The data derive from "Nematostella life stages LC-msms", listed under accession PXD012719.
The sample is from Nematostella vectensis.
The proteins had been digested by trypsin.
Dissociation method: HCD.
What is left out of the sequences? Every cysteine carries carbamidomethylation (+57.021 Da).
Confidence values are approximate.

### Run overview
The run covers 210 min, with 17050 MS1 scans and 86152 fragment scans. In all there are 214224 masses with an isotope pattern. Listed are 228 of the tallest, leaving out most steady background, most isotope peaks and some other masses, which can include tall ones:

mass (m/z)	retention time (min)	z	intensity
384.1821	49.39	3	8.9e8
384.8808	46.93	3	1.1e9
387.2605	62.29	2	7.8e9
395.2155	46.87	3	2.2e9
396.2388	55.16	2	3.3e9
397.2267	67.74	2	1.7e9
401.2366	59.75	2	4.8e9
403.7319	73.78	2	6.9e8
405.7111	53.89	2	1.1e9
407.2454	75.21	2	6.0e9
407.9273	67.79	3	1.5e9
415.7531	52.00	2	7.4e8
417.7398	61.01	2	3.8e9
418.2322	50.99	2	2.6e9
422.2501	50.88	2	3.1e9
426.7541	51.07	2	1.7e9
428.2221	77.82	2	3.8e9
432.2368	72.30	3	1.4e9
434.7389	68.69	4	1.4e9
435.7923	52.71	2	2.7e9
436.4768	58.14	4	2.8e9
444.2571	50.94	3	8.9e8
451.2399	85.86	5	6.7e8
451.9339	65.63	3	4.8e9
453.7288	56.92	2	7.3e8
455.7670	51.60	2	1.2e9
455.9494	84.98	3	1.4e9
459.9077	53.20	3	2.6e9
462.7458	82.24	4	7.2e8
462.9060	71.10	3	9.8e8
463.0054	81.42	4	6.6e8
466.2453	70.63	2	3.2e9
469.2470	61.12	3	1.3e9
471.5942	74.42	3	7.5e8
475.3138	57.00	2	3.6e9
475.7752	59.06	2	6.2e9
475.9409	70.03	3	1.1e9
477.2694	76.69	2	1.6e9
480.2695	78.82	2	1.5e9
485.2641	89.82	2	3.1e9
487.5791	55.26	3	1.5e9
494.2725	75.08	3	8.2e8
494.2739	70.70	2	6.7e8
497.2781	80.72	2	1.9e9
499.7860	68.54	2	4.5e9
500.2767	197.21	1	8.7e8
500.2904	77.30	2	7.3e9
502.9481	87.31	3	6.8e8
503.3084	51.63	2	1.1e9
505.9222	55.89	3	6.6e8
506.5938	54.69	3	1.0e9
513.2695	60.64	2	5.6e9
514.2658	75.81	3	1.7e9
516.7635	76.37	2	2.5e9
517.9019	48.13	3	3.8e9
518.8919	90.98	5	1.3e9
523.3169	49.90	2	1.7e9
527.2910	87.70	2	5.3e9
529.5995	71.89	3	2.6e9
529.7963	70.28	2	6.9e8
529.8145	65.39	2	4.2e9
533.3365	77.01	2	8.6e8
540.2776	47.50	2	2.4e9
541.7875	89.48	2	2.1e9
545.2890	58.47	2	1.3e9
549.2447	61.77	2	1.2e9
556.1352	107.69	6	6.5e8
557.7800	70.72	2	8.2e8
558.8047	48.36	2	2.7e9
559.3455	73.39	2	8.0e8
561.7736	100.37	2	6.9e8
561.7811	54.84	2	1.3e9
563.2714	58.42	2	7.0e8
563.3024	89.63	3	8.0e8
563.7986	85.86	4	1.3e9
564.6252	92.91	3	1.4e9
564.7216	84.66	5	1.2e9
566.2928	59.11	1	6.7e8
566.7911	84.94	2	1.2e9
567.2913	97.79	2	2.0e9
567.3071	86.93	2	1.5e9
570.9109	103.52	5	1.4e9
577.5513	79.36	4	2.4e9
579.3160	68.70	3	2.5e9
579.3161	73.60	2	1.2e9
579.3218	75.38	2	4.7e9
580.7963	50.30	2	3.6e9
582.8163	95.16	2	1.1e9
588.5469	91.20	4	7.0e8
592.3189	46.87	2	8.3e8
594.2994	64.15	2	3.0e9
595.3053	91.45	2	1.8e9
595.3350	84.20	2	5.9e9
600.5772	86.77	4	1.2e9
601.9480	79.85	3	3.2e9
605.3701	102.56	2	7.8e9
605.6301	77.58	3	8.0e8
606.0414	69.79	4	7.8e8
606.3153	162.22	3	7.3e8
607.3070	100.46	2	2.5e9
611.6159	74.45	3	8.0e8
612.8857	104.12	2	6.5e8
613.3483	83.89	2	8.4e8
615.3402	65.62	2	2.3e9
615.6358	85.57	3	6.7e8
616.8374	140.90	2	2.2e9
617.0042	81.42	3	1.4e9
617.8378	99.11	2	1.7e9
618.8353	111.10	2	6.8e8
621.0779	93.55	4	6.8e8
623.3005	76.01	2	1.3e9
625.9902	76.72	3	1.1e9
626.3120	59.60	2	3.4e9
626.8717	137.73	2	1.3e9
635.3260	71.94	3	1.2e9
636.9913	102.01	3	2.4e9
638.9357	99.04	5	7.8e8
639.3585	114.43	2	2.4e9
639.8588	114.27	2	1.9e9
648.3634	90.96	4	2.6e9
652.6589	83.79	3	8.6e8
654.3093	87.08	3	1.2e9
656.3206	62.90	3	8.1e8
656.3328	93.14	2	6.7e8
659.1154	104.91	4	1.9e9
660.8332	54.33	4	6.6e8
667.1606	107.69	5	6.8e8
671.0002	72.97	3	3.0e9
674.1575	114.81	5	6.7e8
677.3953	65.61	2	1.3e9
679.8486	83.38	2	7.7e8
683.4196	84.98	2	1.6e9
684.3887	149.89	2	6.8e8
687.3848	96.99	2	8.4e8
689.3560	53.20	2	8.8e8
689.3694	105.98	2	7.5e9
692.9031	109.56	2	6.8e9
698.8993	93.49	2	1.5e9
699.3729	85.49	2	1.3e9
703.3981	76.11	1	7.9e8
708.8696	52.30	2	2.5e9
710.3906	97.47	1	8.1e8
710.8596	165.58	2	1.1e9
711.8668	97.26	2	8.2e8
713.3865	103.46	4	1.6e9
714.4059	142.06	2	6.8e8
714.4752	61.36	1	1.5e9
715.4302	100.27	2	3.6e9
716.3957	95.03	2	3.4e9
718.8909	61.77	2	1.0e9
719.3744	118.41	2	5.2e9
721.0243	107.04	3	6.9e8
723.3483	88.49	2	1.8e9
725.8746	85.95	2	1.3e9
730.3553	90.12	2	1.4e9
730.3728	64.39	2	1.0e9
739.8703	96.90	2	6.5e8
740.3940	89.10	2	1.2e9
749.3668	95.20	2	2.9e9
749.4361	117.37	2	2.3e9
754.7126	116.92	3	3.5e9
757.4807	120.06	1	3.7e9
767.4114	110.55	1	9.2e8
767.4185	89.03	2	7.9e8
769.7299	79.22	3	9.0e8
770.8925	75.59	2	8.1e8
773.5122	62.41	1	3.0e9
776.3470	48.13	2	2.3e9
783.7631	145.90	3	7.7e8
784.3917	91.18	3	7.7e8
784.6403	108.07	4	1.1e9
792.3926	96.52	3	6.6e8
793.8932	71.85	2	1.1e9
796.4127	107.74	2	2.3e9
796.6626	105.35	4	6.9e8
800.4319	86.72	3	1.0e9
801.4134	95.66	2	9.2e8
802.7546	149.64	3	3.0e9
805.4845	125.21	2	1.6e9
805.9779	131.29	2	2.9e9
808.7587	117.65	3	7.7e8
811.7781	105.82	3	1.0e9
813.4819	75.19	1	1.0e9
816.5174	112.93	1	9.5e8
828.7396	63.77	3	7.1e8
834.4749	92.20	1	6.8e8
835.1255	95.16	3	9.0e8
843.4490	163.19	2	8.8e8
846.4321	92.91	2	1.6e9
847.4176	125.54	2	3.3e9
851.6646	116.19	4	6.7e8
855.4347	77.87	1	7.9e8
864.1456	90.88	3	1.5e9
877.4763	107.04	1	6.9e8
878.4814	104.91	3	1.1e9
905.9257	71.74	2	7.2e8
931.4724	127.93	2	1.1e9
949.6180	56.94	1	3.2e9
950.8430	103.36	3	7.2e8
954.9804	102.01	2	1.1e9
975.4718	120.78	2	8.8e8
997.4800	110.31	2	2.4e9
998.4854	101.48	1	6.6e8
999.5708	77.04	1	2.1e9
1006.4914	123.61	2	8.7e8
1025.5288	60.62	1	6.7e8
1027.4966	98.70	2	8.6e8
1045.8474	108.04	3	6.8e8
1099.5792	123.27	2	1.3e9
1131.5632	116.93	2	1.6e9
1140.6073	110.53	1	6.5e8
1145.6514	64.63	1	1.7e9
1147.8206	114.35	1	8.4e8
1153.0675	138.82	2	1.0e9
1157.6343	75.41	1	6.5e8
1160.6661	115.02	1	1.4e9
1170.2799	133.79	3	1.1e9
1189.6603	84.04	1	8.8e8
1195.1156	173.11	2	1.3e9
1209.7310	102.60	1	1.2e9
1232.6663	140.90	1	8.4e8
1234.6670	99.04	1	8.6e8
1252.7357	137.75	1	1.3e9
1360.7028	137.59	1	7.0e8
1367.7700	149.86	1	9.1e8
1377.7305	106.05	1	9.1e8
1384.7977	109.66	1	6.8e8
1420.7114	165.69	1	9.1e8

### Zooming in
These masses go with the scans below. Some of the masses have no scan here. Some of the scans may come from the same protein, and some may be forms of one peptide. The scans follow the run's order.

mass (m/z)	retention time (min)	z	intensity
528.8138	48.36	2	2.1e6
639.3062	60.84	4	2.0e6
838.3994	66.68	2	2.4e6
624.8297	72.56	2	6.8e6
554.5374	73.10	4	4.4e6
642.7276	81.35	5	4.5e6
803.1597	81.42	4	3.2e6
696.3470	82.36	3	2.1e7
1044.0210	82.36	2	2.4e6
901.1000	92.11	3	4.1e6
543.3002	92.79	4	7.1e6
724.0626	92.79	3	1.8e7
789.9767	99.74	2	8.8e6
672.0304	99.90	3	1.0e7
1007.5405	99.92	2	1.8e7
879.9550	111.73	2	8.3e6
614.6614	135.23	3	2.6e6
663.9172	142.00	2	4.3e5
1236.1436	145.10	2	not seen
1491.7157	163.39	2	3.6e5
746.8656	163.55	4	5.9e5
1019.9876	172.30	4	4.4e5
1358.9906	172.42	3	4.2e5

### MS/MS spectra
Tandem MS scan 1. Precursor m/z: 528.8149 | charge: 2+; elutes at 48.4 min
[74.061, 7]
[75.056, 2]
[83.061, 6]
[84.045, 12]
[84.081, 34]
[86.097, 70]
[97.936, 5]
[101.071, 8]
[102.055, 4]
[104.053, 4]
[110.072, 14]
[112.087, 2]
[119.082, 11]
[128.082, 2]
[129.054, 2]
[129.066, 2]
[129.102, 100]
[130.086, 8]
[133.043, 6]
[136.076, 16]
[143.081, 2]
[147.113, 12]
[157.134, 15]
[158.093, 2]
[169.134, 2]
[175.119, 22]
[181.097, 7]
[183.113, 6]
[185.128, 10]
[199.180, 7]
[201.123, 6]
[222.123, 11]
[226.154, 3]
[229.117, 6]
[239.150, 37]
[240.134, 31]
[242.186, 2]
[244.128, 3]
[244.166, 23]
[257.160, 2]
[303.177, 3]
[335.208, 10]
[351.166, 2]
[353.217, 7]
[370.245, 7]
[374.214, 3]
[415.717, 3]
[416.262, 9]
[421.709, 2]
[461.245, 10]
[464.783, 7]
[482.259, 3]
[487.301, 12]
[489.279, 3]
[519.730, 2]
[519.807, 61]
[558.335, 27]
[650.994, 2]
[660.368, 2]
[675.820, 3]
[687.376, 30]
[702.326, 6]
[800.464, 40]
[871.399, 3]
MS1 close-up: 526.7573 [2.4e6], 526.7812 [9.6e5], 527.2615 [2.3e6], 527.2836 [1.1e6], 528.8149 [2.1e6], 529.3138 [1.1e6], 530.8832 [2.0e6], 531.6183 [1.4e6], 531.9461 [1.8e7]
Peptide: QKLEAALQR, probability 90%
From: Spectrin beta chain (NEMVEDRAFT_v1g165235, A7S1C0)
Fragment assignments: 84.045: imm(E-H2O); 84.081: imm(K-NH3); 86.097: imm(L/I); 101.071: a1+; 102.055: imm(E); 112.087: imm(R-NH3); 143.081: int(AA); 157.134: int(AL-CO); 158.093: y1-NH3+; 175.119: y1+; 185.128: int(AL); 239.150: b2-H2O+; 240.134: b2-NH3+; 242.186: int(KL); 257.160: b2+; 303.177: y2+; 353.217: b3-NH3+; 370.245: b3+; 416.262: y3+; 464.783: y8++; 482.259: b4-NH3+; 487.301: y4+; 519.807: precursor-H2O++; 558.335: y5+; 687.376: y6+; 800.464: y7+

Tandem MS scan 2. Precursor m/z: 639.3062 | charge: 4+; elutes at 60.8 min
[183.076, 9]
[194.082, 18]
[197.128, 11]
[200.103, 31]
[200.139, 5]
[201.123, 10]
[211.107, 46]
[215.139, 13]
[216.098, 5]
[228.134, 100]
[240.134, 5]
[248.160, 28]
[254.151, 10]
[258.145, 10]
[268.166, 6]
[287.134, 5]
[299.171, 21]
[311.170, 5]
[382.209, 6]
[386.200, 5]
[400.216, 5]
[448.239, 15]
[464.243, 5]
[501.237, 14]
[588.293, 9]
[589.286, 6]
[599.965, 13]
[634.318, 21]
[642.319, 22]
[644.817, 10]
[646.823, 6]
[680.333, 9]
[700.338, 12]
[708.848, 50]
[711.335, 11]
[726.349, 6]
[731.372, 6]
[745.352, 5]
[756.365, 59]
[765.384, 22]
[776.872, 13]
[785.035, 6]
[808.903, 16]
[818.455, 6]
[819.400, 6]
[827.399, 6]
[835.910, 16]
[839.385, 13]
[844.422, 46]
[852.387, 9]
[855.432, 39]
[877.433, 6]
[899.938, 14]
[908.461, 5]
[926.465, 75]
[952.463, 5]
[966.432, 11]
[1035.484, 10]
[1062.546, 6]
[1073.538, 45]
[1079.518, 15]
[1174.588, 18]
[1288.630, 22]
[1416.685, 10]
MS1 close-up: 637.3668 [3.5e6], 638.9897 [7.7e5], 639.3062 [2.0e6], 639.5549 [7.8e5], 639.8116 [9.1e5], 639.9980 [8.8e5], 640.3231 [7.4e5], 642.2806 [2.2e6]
Peptide: SLKEHEDIKDEIDTHEPDFQK as its M+1 isotope, probability 80%
From: Spectrin beta chain (NEMVEDRAFT_v1g165235, A7S1C0), if the peptide is right
Fragment assignments: 201.123: b2+; 258.145: y2-NH3+; 501.237: y8++; 634.318: y5+; 711.335: b18+++; 745.352: y6-H2O+; 776.872: b13++; 785.035: y19+++; 827.399: b14++; 839.385: b7+; 952.463: b8+; 1062.546: b9-H2O+

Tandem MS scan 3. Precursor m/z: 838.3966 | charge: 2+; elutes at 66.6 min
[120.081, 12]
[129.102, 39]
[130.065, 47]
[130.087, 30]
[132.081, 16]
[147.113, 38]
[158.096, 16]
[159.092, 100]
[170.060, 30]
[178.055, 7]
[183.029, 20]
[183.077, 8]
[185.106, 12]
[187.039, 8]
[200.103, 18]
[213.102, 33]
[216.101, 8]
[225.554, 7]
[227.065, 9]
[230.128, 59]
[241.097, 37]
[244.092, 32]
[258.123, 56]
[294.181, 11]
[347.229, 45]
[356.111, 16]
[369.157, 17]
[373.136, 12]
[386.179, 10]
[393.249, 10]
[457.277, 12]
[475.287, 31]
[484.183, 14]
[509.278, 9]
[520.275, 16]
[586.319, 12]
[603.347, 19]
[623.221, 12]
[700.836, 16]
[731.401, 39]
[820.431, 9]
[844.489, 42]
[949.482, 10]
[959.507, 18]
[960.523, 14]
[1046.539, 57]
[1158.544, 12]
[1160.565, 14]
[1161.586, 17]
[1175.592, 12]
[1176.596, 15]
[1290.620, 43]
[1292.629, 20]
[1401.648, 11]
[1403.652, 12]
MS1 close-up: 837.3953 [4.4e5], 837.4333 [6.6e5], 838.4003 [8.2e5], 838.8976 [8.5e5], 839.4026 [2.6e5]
Peptide: WAQDESDLQQQSLK, probability 99%
From: Spectrin beta chain (NEMVEDRAFT_v1g165235, A7S1C0)
Fragment assignments: 129.102: y1-H2O+; 130.087: y1-NH3+; 147.113: y1+; 159.092: imm(W); 200.103: int(AQ); 230.128: a2+; 244.092: int(QD); 258.123: b2+; 347.229: y3+; 369.157: b3-NH3+; 373.136: int(QDE); 386.179: b3+; 457.277: y4-H2O+; 475.287: y4+; 484.183: b4-NH3+; 586.319: y5-NH3+; 603.347: y5+; 700.836: y12-H2O++; 731.401: y6+; 844.489: y7+; 959.507: y8+; 1046.539: y9+; 1158.544: y10-NH3+; 1175.592: y10+; 1176.596: y10+ isotope; 1290.620: y11+; 1401.648: y12-NH3+

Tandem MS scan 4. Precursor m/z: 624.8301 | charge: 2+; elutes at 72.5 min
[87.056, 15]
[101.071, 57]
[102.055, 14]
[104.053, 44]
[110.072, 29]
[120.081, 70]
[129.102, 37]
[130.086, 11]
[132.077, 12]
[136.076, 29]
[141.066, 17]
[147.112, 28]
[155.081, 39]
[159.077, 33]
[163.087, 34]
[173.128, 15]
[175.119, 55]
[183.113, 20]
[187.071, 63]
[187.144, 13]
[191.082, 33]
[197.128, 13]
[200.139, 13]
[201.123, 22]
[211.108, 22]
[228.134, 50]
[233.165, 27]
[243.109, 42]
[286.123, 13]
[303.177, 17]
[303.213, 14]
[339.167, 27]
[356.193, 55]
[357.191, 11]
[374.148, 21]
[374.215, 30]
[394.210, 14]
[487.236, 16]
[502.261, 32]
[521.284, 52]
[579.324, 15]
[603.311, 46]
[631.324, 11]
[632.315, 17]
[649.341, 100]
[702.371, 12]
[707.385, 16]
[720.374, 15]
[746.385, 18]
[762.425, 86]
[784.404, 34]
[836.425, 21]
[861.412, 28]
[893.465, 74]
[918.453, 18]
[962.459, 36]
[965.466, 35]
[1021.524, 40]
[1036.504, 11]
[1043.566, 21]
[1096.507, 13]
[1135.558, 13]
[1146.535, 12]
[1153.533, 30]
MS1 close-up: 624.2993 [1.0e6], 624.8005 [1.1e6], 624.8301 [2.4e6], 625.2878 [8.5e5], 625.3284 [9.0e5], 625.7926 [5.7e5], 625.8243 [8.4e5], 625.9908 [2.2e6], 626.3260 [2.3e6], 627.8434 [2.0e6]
Peptide: INQMIQFAQR, probability 99%
From: Spectrin beta chain (NEMVEDRAFT_v1g165235, A7S1C0)
Fragment assignments: 87.056: imm(N); 101.071: imm(Q); 104.053: imm(M); 120.081: imm(F); 175.119: y1+; 200.139: a2+; 211.108: b2-NH3+; 228.134: b2+; 243.109: int(NQ); 303.177: y2+; 339.167: b3-NH3+; 356.193: b3+; 357.191: y3-NH3+; 374.148: int(NQM); 374.215: y3+; 487.236: b4+; 521.284: y4+; 632.315: y5-NH3+; 649.341: y5+; 762.425: y6+; 893.465: y7+; 1021.524: y8+; 1135.558: y9+

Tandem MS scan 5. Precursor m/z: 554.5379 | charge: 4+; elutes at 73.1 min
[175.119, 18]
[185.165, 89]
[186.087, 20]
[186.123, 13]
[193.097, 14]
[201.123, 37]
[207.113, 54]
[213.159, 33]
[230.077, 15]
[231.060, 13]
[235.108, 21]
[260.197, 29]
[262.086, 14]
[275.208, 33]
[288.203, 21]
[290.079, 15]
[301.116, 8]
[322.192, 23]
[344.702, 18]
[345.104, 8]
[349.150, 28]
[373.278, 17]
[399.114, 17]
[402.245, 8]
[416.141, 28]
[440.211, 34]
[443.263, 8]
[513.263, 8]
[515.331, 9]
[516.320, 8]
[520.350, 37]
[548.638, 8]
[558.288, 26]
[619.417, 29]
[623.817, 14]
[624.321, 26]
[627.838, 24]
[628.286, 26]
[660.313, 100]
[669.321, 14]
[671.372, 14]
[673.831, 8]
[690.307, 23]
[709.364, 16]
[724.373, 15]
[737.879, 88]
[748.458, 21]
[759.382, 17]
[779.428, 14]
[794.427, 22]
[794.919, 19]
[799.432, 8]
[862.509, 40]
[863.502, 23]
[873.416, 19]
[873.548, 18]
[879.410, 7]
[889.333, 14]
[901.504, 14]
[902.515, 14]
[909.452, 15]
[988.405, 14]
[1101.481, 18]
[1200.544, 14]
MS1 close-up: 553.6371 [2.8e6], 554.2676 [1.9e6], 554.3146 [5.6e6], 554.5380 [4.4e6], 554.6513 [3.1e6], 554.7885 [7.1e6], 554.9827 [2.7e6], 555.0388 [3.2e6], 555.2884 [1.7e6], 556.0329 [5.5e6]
Peptide: IVANDDLGYDEHSAEVLVKK, probability 90%
From: Spectrin beta chain (NEMVEDRAFT_v1g165235, A7S1C0)
Fragment assignments: 185.165: a2+; 213.159: b2+; 275.208: y2+; 301.116: int(AND); 345.104: int(NDD); 416.141: int(ANDD); 513.263: b5+; 627.838: y11++; 628.286: b6+; 709.364: y12++; 737.879: y13++; 794.427: y14++; 873.548: y8+; 909.452: y16++

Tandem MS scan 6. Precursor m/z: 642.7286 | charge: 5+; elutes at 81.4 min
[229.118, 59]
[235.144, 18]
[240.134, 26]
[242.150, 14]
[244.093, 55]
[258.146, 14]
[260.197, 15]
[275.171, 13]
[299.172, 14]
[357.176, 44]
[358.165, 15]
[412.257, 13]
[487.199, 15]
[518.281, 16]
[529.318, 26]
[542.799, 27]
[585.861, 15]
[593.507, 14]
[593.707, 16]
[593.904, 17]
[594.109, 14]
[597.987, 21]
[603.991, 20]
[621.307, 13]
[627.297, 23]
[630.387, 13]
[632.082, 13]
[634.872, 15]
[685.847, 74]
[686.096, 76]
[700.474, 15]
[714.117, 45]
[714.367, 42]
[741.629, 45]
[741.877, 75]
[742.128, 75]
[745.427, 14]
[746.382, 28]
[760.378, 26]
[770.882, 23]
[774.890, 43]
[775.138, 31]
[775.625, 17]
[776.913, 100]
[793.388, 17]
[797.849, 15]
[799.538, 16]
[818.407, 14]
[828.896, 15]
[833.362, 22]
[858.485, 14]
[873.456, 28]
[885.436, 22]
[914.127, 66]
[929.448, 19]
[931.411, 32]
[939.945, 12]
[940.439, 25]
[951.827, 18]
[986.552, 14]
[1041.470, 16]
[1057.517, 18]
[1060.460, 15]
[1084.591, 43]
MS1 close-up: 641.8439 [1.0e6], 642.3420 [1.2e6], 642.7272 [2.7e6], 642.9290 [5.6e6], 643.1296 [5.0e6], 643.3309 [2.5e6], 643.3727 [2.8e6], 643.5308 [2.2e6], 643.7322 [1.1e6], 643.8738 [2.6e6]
Peptide: LDQISESGRDLADEKPENKPEIDELLQK, probability 90%
From: Spectrin beta chain (NEMVEDRAFT_v1g165235, A7S1C0)
Fragment assignments: 229.118: b2+; 258.146: y2-NH3+; 275.171: y2+; 357.176: b3+; 518.281: y13+++; 542.799: y9++; 603.991: y15+++; 630.387: y5+; 776.913: y13++; 858.485: y7+; 914.127: y24+++; 951.827: y25+++; 1084.591: y9+

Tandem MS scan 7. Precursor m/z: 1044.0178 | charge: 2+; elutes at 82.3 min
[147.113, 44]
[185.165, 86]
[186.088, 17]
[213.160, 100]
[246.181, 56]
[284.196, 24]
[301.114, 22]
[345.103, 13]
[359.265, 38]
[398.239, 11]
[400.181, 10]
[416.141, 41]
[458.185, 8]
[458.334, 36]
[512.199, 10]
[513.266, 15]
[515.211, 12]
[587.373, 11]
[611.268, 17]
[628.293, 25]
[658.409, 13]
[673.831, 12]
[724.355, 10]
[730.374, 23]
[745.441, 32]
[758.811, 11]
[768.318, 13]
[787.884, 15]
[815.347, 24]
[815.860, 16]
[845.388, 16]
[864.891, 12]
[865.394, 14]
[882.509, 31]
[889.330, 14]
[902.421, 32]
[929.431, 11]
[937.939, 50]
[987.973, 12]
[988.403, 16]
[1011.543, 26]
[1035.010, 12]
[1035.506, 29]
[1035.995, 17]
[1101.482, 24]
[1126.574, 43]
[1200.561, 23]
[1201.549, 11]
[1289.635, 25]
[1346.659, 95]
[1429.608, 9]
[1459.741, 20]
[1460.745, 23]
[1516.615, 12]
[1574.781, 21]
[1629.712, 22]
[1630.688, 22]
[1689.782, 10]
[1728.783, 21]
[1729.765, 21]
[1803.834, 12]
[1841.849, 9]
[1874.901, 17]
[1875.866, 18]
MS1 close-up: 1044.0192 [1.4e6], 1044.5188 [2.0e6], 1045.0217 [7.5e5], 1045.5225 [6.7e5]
Compared with scan 5, the neutral mass is about 128.10 Da lighter. Recurring here: scan 5's b2+, b5+ and b6+. Moved by the same mass, divided by the ion's charge: that scan's y8+ to 745.441 (y7+ here), y13++ to 673.831 (y12++ here), y14++ to 730.374 (y13++ here).
Peptide: IVANDDLGYDEHSAEVLVK, probability 99%
From: Spectrin beta chain (NEMVEDRAFT_v1g165235, A7S1C0)
Fragment assignments: 147.113: y1+; 185.165: a2+; 186.088: int(AN); 213.160: b2+; 246.181: y2+; 284.196: b3+; 301.114: int(AND); 345.103: int(NDD); 359.265: y3+; 398.239: b4+; 400.181: int(VAND); 416.141: int(ANDD); 458.185: int(NDDL); 458.334: y4+; 513.266: b5+; 587.373: y5+; 611.268: b6-NH3+; 628.293: b6+; 658.409: y6+; 673.831: y12++; 724.355: b7-NH3+; 730.374: y13++; 745.441: y7+; 787.884: y14++; 815.347: b15++; 864.891: b16++; 865.394: b16++ isotope; 882.509: y8+; 902.421: y16++; 929.431: y17-NH3++; 937.939: y17++; 1011.543: y9+; 1035.010: precursor-H2O++; 1035.506: precursor-NH3++; 1126.574: y10+; 1289.635: y11+; 1346.659: y12+; 1429.608: b13+; 1459.741: y13+; 1460.745: y13+ isotope; 1574.781: y14+; 1629.712: b15+; 1689.782: y15+; 1728.783: b16+; 1803.834: y16+; 1841.849: b17+

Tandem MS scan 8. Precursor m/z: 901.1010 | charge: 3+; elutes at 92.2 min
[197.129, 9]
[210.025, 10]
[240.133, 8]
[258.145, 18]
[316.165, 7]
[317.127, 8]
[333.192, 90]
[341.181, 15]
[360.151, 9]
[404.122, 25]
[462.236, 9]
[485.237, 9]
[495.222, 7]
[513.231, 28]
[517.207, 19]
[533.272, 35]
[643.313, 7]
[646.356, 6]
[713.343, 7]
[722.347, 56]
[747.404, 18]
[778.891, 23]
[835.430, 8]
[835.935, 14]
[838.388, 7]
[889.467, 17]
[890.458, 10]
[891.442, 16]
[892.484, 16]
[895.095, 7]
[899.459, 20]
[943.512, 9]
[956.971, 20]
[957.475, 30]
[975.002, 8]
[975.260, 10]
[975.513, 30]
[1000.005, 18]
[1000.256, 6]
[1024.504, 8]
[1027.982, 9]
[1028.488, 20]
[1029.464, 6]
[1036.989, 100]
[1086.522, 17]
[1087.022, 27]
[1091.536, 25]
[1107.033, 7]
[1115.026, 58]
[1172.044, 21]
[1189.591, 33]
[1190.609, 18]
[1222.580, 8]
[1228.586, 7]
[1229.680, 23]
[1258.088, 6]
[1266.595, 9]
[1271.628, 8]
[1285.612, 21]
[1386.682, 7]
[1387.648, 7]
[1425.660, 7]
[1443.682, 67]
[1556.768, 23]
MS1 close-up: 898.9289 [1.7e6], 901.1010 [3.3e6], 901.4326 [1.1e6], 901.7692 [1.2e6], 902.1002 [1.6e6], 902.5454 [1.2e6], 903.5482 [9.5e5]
Peptide: VASTNGVCDQLIGTGHSDAATIAEWK, probability 99%
From: Spectrin beta chain (NEMVEDRAFT_v1g165235, A7S1C0)
Fragment assignments: 240.133: b3-H2O+; 258.145: b3+; 316.165: y2-NH3+; 317.127: int(GVC); 333.192: y2+; 341.181: b4-H2O+; 360.151: int(STNG); 404.122: int(CDQ); 462.236: y3+; 513.231: b6-NH3+; 517.207: int(CDQL); 533.272: y4+; 643.313: y12++; 646.356: y5+; 713.343: y14-H2O++; 722.347: y14++; 747.404: y6+; 778.891: y15++; 835.430: y16++; 835.935: y16++ isotope; 890.458: y17-H2O++; 895.095: precursor-H2O+++; 899.459: y17++; 956.971: y18++; 957.475: y18++ isotope; 1027.982: y19-H2O++; 1028.488: y19-H2O++ isotope; 1036.989: y19++; 1086.522: y20++; 1087.022: y20++ isotope; 1091.536: y10+; 1115.026: y21++; 1172.044: y22++; 1222.580: y23++; 1228.586: y11+; 1285.612: y12+; 1443.682: y14+; 1556.768: y15+

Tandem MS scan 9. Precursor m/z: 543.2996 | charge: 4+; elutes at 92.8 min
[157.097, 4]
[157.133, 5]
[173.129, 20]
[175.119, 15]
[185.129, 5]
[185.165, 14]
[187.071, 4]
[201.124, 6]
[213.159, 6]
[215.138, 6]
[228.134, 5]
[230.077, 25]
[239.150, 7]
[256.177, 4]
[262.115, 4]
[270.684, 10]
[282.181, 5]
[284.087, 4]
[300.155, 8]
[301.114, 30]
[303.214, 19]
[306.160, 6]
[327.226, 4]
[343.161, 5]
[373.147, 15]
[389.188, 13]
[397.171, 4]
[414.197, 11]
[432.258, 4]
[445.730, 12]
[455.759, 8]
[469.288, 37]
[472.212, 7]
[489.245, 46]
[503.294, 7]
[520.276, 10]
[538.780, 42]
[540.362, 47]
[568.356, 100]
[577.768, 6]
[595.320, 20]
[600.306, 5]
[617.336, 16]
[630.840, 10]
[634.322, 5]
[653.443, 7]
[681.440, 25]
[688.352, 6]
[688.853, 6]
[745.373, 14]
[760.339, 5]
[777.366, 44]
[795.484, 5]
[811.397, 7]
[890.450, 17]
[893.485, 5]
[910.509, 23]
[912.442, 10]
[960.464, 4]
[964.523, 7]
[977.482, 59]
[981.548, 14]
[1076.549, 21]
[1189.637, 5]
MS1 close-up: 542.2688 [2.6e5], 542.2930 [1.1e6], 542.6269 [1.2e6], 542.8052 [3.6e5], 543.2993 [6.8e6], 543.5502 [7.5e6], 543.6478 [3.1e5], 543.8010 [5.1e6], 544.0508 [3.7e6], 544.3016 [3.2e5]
Peptide: VRVNVLNDALVSICNAEKR, probability 99%
From: 40S ribosomal protein S15a (NEMVEDRAFT_v1g159589, A7RJV0)
Fragment assignments: 157.133: int(AL-CO); 173.129: int(SI-CO); 175.119: y1+; 185.129: int(AL); 185.165: int(VL-CO); 187.071: int(DA); 201.124: int(SI); 213.159: int(VL); 228.134: int(LN); 230.077: int(ND); 239.150: b2-NH3+; 256.177: b2+; 300.155: int(DAL); 301.114: int(NDA); 303.214: y2+; 343.161: int(LND); 389.188: y6++; 414.197: int(LNDA); 432.258: y3+; 445.730: y7++; 455.759: b8++; 469.288: b4+; 489.245: y8++; 503.294: y4+; 538.780: y9++; 540.362: a5+; 568.356: b5+; 595.320: y10++; 600.306: y5-NH3+; 617.336: y5+; 630.840: y11++; 653.443: a6+; 681.440: b6+; 688.352: y12++; 688.853: y12++ isotope; 745.373: y13++; 760.339: y6-NH3+; 777.366: y6+; 795.484: b7+; 890.450: y7+; 893.485: b8-NH3+; 910.509: b8+; 960.464: y8-NH3+; 964.523: b9-NH3+; 977.482: y8+; 981.548: b9+; 1076.549: y9+; 1189.637: y10+

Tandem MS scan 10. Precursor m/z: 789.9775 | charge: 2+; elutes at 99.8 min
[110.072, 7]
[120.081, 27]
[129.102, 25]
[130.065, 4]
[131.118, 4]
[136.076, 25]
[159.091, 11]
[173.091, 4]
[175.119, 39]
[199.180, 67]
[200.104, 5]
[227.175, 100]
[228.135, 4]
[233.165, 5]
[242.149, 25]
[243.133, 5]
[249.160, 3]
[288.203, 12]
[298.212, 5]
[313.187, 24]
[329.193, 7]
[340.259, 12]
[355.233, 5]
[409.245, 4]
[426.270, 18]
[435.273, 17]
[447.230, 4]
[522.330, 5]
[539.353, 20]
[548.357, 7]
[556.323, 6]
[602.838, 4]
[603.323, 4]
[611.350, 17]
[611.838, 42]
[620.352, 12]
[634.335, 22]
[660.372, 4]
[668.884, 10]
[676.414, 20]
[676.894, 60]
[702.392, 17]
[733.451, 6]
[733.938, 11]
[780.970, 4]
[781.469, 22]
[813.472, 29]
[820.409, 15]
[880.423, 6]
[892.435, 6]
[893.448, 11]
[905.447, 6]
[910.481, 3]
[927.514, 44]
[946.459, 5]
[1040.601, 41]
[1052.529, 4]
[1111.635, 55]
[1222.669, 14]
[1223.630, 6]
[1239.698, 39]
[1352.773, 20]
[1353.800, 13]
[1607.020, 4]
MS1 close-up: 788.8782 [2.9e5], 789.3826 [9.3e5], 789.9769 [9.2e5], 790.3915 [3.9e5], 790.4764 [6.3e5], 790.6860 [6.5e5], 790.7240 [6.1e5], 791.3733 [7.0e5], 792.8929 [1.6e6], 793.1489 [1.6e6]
Peptide: LLIQALNHQLFIR, probability 99%
From: Spectrin beta chain (NEMVEDRAFT_v1g165235, A7S1C0)
Fragment assignments: 110.072: imm(H); 120.081: imm(F); 175.119: y1+; 199.180: a2+; 200.104: int(QA); 227.175: b2+; 228.135: int(LN); 242.149: int(IQ); 288.203: y2+; 313.187: int(IQA); 340.259: b3+; 355.233: int(LIQ); 426.270: int(LIQA); 435.273: y3+; 522.330: b5-NH3+; 539.353: b5+; 548.357: y4+; 556.323: y9++; 611.838: y10-NH3++; 620.352: y10++; 676.414: y5+; 676.894: y11++; 780.970: precursor-H2O++; 781.469: precursor-NH3++; 813.472: y6+; 910.481: y7-NH3+; 927.514: y7+; 1040.601: y8+; 1111.635: y9+; 1222.669: y10-NH3+; 1239.698: y10+; 1352.773: y11+

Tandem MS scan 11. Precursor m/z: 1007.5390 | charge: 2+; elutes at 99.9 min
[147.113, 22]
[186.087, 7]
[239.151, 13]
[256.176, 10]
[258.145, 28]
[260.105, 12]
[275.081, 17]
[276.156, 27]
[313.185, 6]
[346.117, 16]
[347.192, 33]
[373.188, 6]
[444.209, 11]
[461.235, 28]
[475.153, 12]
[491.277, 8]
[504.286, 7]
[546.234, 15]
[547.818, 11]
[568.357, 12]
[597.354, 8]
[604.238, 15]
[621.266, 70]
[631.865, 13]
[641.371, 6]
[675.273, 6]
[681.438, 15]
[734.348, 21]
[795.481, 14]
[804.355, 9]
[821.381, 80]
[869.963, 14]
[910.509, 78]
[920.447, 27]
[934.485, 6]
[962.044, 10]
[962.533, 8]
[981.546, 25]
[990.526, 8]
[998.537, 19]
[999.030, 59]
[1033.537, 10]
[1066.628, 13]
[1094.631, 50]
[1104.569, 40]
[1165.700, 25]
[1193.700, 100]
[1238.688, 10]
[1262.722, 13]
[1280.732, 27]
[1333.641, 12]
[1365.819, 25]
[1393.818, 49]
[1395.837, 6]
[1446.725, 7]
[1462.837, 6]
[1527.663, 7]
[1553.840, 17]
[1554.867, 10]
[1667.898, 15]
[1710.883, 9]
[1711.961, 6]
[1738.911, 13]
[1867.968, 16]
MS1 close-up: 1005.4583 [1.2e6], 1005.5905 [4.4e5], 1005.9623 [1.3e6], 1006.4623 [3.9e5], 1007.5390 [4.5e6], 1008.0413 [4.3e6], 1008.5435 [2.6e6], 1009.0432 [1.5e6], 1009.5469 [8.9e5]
Against scan 9, the neutral mass is about 156.11 Da lighter. Recurring here: that scan's b2+, b5+, b6+, b7+, b8+ and b9+. Moved by the same mass: scan 9's y2+ to 147.113 (y1+ here), y3+ to 276.156 (y2+ here), y4+ to 347.192 (y3+ here), y5+ to 461.235 (y4+ here), y6+ to 621.266 (y5+ here).
Peptide: VRVNVLNDALVSICNAEK, probability 99%
From: 40S ribosomal protein S15a (NEMVEDRAFT_v1g159589, A7RJV0)
Fragment assignments: 147.113: y1+; 186.087: int(NA); 239.151: b2-NH3+; 256.176: b2+; 258.145: y2-H2O+; 275.081: int(CN); 276.156: y2+; 313.185: int(VNV); 346.117: int(CNA); 347.192: y3+; 444.209: y4-NH3+; 461.235: y4+; 491.277: b9++; 547.818: b10++; 568.357: b5+; 597.354: b11++; 604.238: y5-NH3+; 621.266: y5+; 631.865: b12-H2O++; 681.438: b6+; 734.348: y6+; 795.481: b7+; 804.355: y7-NH3+; 821.381: y7+; 869.963: b16++; 910.509: b8+; 920.447: y8+; 934.485: b17++; 981.546: b9+; 998.537: precursor-H2O++; 999.030: precursor-NH3++; 1033.537: y9+; 1094.631: b10+; 1104.569: y10+; 1165.700: a11+; 1193.700: b11+; 1262.722: b12-H2O+; 1280.732: b12+; 1333.641: y12+; 1365.819: a13+; 1393.818: b13+; 1446.725: y13+; 1553.840: b14+; 1667.898: b15+; 1738.911: b16+; 1867.968: b17+

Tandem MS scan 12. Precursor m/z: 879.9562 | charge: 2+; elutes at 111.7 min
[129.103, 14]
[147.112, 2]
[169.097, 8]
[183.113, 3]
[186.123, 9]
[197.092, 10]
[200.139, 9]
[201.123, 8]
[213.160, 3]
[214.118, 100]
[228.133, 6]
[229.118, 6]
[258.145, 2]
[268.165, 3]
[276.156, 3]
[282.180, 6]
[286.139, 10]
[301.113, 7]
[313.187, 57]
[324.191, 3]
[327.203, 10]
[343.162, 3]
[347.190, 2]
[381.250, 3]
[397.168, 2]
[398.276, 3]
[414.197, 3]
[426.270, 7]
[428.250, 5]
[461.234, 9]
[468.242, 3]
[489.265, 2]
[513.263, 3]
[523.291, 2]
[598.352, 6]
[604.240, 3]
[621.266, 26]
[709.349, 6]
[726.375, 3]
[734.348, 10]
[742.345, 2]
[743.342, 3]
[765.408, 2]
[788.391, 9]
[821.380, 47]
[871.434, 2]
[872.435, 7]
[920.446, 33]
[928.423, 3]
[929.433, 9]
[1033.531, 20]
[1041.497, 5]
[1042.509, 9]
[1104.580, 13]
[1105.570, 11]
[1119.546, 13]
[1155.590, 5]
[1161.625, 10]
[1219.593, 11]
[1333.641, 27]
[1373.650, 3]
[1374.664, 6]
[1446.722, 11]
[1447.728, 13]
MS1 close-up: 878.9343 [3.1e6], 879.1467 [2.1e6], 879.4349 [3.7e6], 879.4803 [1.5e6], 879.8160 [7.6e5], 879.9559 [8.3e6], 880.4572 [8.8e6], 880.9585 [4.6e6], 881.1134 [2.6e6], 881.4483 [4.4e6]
Compared with scan 11, the neutral mass is about 255.17 Da lighter. Recurring here: that scan's y5+, y6+, y7+, y8+, y9+, y10+, y12+ and y13+. Shifted by that mass: scan 11's b5+ to 313.187 (b3+ here), b6+ to 426.270 (b4+ here), b9+ to 726.375 (b7+ here).
Peptide: VNVLNDALVSICNAEK, probability 99%
From: 40S ribosomal protein S15a (NEMVEDRAFT_v1g159589, A7RJV0)
Fragment assignments: 129.103: y1-H2O+; 147.112: y1+; 183.113: int(SI-H2O); 186.123: a2+; 197.092: b2-NH3+; 200.139: int(LN-CO); 201.123: int(SI); 213.160: int(VL); 214.118: b2+; 228.133: int(LN); 258.145: y2-H2O+; 276.156: y2+; 301.113: int(NDA); 313.187: b3+; 327.203: int(NVL); 343.162: int(LND); 347.190: y3+; 398.276: a4+; 414.197: int(LNDA); 426.270: b4+; 461.234: y4+; 523.291: b5-NH3+; 604.240: y5-NH3+; 621.266: y5+; 709.349: b7-NH3+; 726.375: b7+; 734.348: y6+; 821.380: y7+; 871.434: precursor-NH3++; 920.446: y8+; 1033.531: y9+; 1104.580: y10+; 1219.593: y11+; 1333.641: y12+; 1446.722: y13+; 1447.728: y13+ isotope

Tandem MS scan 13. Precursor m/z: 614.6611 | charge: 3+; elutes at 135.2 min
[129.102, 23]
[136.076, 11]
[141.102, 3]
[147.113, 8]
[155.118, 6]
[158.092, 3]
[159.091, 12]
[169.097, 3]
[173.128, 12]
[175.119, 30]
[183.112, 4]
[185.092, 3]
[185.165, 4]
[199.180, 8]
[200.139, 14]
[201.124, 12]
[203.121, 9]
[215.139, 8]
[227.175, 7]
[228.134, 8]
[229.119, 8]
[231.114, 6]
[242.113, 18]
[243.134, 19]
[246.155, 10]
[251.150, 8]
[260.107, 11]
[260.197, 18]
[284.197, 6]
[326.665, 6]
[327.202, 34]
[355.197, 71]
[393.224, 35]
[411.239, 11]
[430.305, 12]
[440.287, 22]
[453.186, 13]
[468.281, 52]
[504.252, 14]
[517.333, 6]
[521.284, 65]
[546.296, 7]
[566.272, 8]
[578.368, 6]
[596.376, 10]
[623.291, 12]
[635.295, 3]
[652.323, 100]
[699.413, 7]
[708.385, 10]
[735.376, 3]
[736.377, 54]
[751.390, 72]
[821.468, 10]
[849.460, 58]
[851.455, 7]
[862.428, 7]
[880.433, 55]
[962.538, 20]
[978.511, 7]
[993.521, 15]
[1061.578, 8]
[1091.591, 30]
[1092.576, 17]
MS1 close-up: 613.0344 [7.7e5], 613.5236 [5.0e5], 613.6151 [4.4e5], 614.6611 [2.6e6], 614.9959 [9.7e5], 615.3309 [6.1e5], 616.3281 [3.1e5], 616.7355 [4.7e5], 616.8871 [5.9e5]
Peptide: WEHLGLILEVMQFAR, probability 99%
From: Spectrin beta chain (NEMVEDRAFT_v1g165235, A7S1C0)
Fragment assignments: 158.092: y1-NH3+; 159.091: imm(W); 175.119: y1+; 199.180: int(LI-CO); 201.124: int(EV-CO); 203.121: int(VM-CO); 215.139: int(LE-CO); 227.175: int(LI); 229.119: int(EV); 231.114: int(VM); 243.134: int(LE); 246.155: y2+; 251.150: int(HL); 260.107: int(MQ); 284.197: int(LGL); 326.665: y5++; 393.224: y3+; 453.186: b3+; 504.252: y4-NH3+; 521.284: y4+; 546.296: b9++; 566.272: b4+; 623.291: b5+; 635.295: y5-NH3+; 652.323: y5+; 708.385: a6+; 736.377: b6+; 751.390: y6+; 821.468: a7+; 849.460: b7+; 862.428: y7-H2O+; 880.433: y7+; 962.538: b8+; 993.521: y8+; 1091.591: b9+

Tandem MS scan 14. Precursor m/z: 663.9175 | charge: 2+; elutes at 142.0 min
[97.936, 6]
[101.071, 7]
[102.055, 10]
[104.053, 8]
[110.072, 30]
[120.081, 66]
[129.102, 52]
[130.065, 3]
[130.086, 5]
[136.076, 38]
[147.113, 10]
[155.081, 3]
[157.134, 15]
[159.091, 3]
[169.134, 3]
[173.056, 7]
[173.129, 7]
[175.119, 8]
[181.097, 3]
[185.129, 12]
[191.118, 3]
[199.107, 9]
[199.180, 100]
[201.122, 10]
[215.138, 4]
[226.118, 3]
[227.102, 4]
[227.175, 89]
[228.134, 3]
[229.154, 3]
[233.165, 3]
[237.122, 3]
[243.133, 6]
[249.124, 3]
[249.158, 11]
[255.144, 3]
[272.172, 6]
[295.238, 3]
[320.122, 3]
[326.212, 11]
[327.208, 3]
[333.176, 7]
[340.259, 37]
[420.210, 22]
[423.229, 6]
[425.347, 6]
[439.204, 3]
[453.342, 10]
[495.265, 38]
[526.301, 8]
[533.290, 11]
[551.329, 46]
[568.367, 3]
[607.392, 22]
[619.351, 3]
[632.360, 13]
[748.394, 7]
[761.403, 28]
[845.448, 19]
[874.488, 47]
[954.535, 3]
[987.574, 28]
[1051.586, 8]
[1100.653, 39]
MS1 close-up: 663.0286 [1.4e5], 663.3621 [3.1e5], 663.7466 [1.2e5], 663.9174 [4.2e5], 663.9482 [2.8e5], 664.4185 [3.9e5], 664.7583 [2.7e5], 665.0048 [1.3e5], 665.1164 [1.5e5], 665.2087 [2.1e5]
Peptide: LILLLEVLSGEK, probability 99%
From: Spectrin beta chain (NEMVEDRAFT_v1g165235, A7S1C0)
Fragment assignments: 102.055: imm(E); 129.102: y1-H2O+; 130.086: y1-NH3+; 147.113: y1+; 173.129: int(LS-CO); 199.180: a2+; 201.122: int(LS); 215.138: int(LE-CO); 227.175: b2+; 243.133: int(LE); 333.176: y3+; 340.259: b3+; 420.210: y4+; 425.347: a4+; 453.342: b4+; 533.290: y5+; 632.360: y6+; 761.403: y7+; 874.488: y8+; 987.574: y9+; 1100.653: y10+

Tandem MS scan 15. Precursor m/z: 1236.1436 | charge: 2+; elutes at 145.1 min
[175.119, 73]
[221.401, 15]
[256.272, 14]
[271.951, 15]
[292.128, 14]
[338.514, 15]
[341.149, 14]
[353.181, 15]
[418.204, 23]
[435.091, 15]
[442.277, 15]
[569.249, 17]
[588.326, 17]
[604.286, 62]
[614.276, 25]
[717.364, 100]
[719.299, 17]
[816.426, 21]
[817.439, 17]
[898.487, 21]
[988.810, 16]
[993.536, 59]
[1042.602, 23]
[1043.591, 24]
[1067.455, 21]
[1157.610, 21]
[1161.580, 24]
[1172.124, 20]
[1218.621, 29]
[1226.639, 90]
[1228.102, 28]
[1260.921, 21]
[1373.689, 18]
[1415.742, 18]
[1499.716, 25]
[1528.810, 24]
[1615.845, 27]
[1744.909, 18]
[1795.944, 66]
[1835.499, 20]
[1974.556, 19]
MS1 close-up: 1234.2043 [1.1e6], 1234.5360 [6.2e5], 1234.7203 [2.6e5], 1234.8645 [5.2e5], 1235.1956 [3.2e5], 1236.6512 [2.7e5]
Peptide: EQLDQLQSGWKDLLVLWENR as its M+1 isotope, probability 90%; alternatively EQLDQLQ[Deamidated]SGWKDLLVLWENR, probability 10%
From: Spectrin beta chain (NEMVEDRAFT_v1g165235, A7S1C0)
Fragment assignments (top candidate): 175.119: y1+; 353.181: b3-H2O+; 418.204: y3+; 604.286: y4+; 614.276: b5+; 717.364: y5+; 816.426: y6+; 1042.602: y8+; 1157.610: y9+; 1226.639: precursor-H2O++; 1528.810: y12+; 1615.845: y13+

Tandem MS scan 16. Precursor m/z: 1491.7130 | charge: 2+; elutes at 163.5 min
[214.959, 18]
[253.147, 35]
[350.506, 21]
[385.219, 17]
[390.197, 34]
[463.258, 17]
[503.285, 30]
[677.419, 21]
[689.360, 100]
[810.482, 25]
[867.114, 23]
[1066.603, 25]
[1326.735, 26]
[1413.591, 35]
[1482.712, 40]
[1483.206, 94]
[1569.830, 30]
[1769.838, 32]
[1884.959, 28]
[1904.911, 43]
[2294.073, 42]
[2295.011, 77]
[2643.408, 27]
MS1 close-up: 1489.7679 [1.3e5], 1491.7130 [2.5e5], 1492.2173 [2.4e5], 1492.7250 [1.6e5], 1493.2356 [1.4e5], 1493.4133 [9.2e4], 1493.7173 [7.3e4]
Peptide: LRDALQLQQFIQDAEDMYDWLNEK, probability 90%
From: Spectrin beta chain (NEMVEDRAFT_v1g165235, A7S1C0)
Fragment assignments: 385.219: b3+; 390.197: y3+; 503.285: y4+; 689.360: y5+; 810.482: b7+; 1066.603: b9+; 1326.735: b11+; 1413.591: y11+; 1482.712: precursor-H2O++; 1483.206: precursor-NH3++; 1569.830: b13+; 1884.959: b16+; 2294.073: b19+

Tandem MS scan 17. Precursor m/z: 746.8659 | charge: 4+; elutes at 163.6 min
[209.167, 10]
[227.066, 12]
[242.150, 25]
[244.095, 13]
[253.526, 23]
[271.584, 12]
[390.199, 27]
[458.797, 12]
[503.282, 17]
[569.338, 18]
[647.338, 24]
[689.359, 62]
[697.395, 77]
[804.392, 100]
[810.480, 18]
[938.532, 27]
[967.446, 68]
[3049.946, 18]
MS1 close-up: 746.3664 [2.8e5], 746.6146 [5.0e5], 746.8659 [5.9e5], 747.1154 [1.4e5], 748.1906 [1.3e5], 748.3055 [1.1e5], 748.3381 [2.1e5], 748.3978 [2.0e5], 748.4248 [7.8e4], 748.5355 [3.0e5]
Peptide: LRDALQLQQFIQDAEDMYDWLNEK as its M+2 isotope, probability 90%
From: Spectrin beta chain (NEMVEDRAFT_v1g165235, A7S1C0)
Fragment assignments: 242.150: int(LQ); 390.199: y3+; 503.282: y4+; 569.338: b5+; 689.359: y5+; 697.395: b6+; 804.392: y6+; 810.480: b7+; 938.532: b8+; 967.446: y7+

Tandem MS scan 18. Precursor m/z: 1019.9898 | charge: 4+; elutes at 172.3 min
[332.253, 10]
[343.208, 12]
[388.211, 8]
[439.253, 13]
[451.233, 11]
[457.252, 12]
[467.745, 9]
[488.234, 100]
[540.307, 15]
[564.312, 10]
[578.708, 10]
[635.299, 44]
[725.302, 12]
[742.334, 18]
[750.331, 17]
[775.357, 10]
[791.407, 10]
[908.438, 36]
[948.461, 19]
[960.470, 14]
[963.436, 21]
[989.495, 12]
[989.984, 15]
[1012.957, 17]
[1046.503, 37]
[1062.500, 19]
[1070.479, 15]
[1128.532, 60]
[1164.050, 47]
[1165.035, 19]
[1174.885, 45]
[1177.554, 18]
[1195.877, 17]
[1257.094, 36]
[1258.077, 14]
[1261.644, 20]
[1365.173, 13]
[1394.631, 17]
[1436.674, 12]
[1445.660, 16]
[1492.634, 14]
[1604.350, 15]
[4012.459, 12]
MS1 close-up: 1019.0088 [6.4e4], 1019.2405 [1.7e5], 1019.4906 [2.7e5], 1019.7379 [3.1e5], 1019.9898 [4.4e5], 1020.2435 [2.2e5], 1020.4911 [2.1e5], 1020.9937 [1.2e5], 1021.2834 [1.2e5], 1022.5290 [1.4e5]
Peptide: ADAEQNLEQAFEVAETQLGITPLLDAEDVNVDFPDEK as its M+3 isotope, probability 80%; alternatively ADAEQNLEQAFEVAETQ[Deamidated]LGITPLLDAEDVNVDFPDEK as its M+2 isotope, probability 5%
From: Spectrin beta chain (NEMVEDRAFT_v1g165235, A7S1C0)
Fragment assignments (top candidate): 439.253: int(PLLD); 488.234: y4+; 635.299: y5+; 725.302: b7-NH3+; 742.334: b7+; 750.331: y6+; 908.438: y16++; 963.436: y8+; 1062.500: y9+; 1070.479: b10+; 1177.554: y10+; 1445.660: b13+; 1492.634: y13+

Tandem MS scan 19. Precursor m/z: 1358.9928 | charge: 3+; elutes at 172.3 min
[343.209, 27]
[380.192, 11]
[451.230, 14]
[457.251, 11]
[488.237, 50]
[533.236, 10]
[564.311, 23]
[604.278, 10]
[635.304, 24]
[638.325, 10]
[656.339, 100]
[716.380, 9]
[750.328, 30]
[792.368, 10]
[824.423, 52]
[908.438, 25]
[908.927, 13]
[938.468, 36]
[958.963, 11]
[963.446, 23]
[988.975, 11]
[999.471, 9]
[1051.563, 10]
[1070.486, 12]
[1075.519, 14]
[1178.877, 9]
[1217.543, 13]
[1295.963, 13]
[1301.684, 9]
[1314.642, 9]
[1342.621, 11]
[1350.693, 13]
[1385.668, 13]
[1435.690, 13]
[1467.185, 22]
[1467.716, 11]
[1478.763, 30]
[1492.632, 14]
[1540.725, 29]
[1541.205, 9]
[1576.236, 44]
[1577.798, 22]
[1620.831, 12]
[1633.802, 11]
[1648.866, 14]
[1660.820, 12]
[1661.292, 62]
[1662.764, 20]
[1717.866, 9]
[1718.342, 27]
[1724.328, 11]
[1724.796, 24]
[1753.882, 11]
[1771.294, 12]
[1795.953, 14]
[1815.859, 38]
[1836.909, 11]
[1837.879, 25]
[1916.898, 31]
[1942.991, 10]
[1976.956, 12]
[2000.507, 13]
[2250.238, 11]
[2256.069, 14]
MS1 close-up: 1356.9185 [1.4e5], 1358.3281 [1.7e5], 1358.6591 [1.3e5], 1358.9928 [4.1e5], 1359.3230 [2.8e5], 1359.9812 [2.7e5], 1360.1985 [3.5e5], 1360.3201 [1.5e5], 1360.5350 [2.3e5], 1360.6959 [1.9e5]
Peptide: ADAEQNLEQAFEVAETQLGITPLLDAEDVNVDFPDEK as its M+1 isotope, probability 85%
From: Spectrin beta chain (NEMVEDRAFT_v1g165235, A7S1C0)
Fragment assignments: 488.237: y4+; 635.304: y5+; 750.328: y6+; 908.438: y16++; 958.963: y17++; 963.446: y8+; 1070.486: b10+; 1217.543: b11+; 1492.632: y13+; 1815.859: y16+; 1916.898: y17+

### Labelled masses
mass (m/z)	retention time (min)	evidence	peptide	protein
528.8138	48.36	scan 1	QKLEAALQR	Spectrin beta chain (A7S1C0)
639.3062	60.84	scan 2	SLKEHEDIKDEIDTHEPDFQK as its M+1 isotope (uncertain)	Spectrin beta chain (A7S1C0), if the peptide is right
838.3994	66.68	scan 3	WAQDESDLQQQSLK	Spectrin beta chain (A7S1C0)
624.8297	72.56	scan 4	INQMIQFAQR	Spectrin beta chain (A7S1C0)
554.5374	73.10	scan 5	IVANDDLGYDEHSAEVLVKK	Spectrin beta chain (A7S1C0)
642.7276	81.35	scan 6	LDQISESGRDLADEKPENKPEIDELLQK	Spectrin beta chain (A7S1C0)
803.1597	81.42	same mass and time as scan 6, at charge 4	LDQISESGRDLADEKPENKPEIDELLQK	Spectrin beta chain (A7S1C0)
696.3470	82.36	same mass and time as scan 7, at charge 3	IVANDDLGYDEHSAEVLVK	Spectrin beta chain (A7S1C0)
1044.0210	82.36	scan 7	IVANDDLGYDEHSAEVLVK	Spectrin beta chain (A7S1C0)
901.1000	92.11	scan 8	VASTNGVCDQLIGTGHSDAATIAEWK	Spectrin beta chain (A7S1C0)
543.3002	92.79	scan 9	VRVNVLNDALVSICNAEKR	40S ribosomal protein S15a (A7RJV0)
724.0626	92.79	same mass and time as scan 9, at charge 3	VRVNVLNDALVSICNAEKR	40S ribosomal protein S15a (A7RJV0)
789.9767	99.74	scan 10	LLIQALNHQLFIR	Spectrin beta chain (A7S1C0)
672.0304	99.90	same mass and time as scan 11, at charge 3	VRVNVLNDALVSICNAEK	40S ribosomal protein S15a (A7RJV0)
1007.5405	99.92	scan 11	VRVNVLNDALVSICNAEK	40S ribosomal protein S15a (A7RJV0)
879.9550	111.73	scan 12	VNVLNDALVSICNAEK	40S ribosomal protein S15a (A7RJV0)
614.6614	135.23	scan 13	WEHLGLILEVMQFAR	Spectrin beta chain (A7S1C0)
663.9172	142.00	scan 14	LILLLEVLSGEK	Spectrin beta chain (A7S1C0)
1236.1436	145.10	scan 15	EQLDQLQSGWKDLLVLWENR as its M+1 isotope	Spectrin beta chain (A7S1C0)
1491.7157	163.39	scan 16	LRDALQLQQFIQDAEDMYDWLNEK	Spectrin beta chain (A7S1C0)
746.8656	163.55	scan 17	LRDALQLQQFIQDAEDMYDWLNEK as its M+2 isotope	Spectrin beta chain (A7S1C0)
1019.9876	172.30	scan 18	ADAEQNLEQAFEVAETQLGITPLLDAEDVNVDFPDEK as its M+3 isotope (uncertain)	Spectrin beta chain (A7S1C0)
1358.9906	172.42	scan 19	ADAEQNLEQAFEVAETQLGITPLLDAEDVNVDFPDEK as its M+1 isotope	Spectrin beta chain (A7S1C0)

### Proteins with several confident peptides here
- Scans 1, 3, 4, 5, 6, 7, 8, 10, 13, 14, 15, 16, 17, 18 and 19: 13 peptides of Spectrin beta chain (NEMVEDRAFT_v1g165235, A7S1C0). These scans cover residues 58-69, 197-233, 739-758, 1108-1141, 1144-1156, 1205-1214, 1242-1274, 1310-1337, 1735-1760 and 1990-2004 of its 2297 residues. Scan 2 may belong here too.
- Scans 9, 11 and 12: 3 peptides of 40S ribosomal protein S15a (NEMVEDRAFT_v1g159589, A7RJV0). These scans cover residues 2-20 of its 130 residues.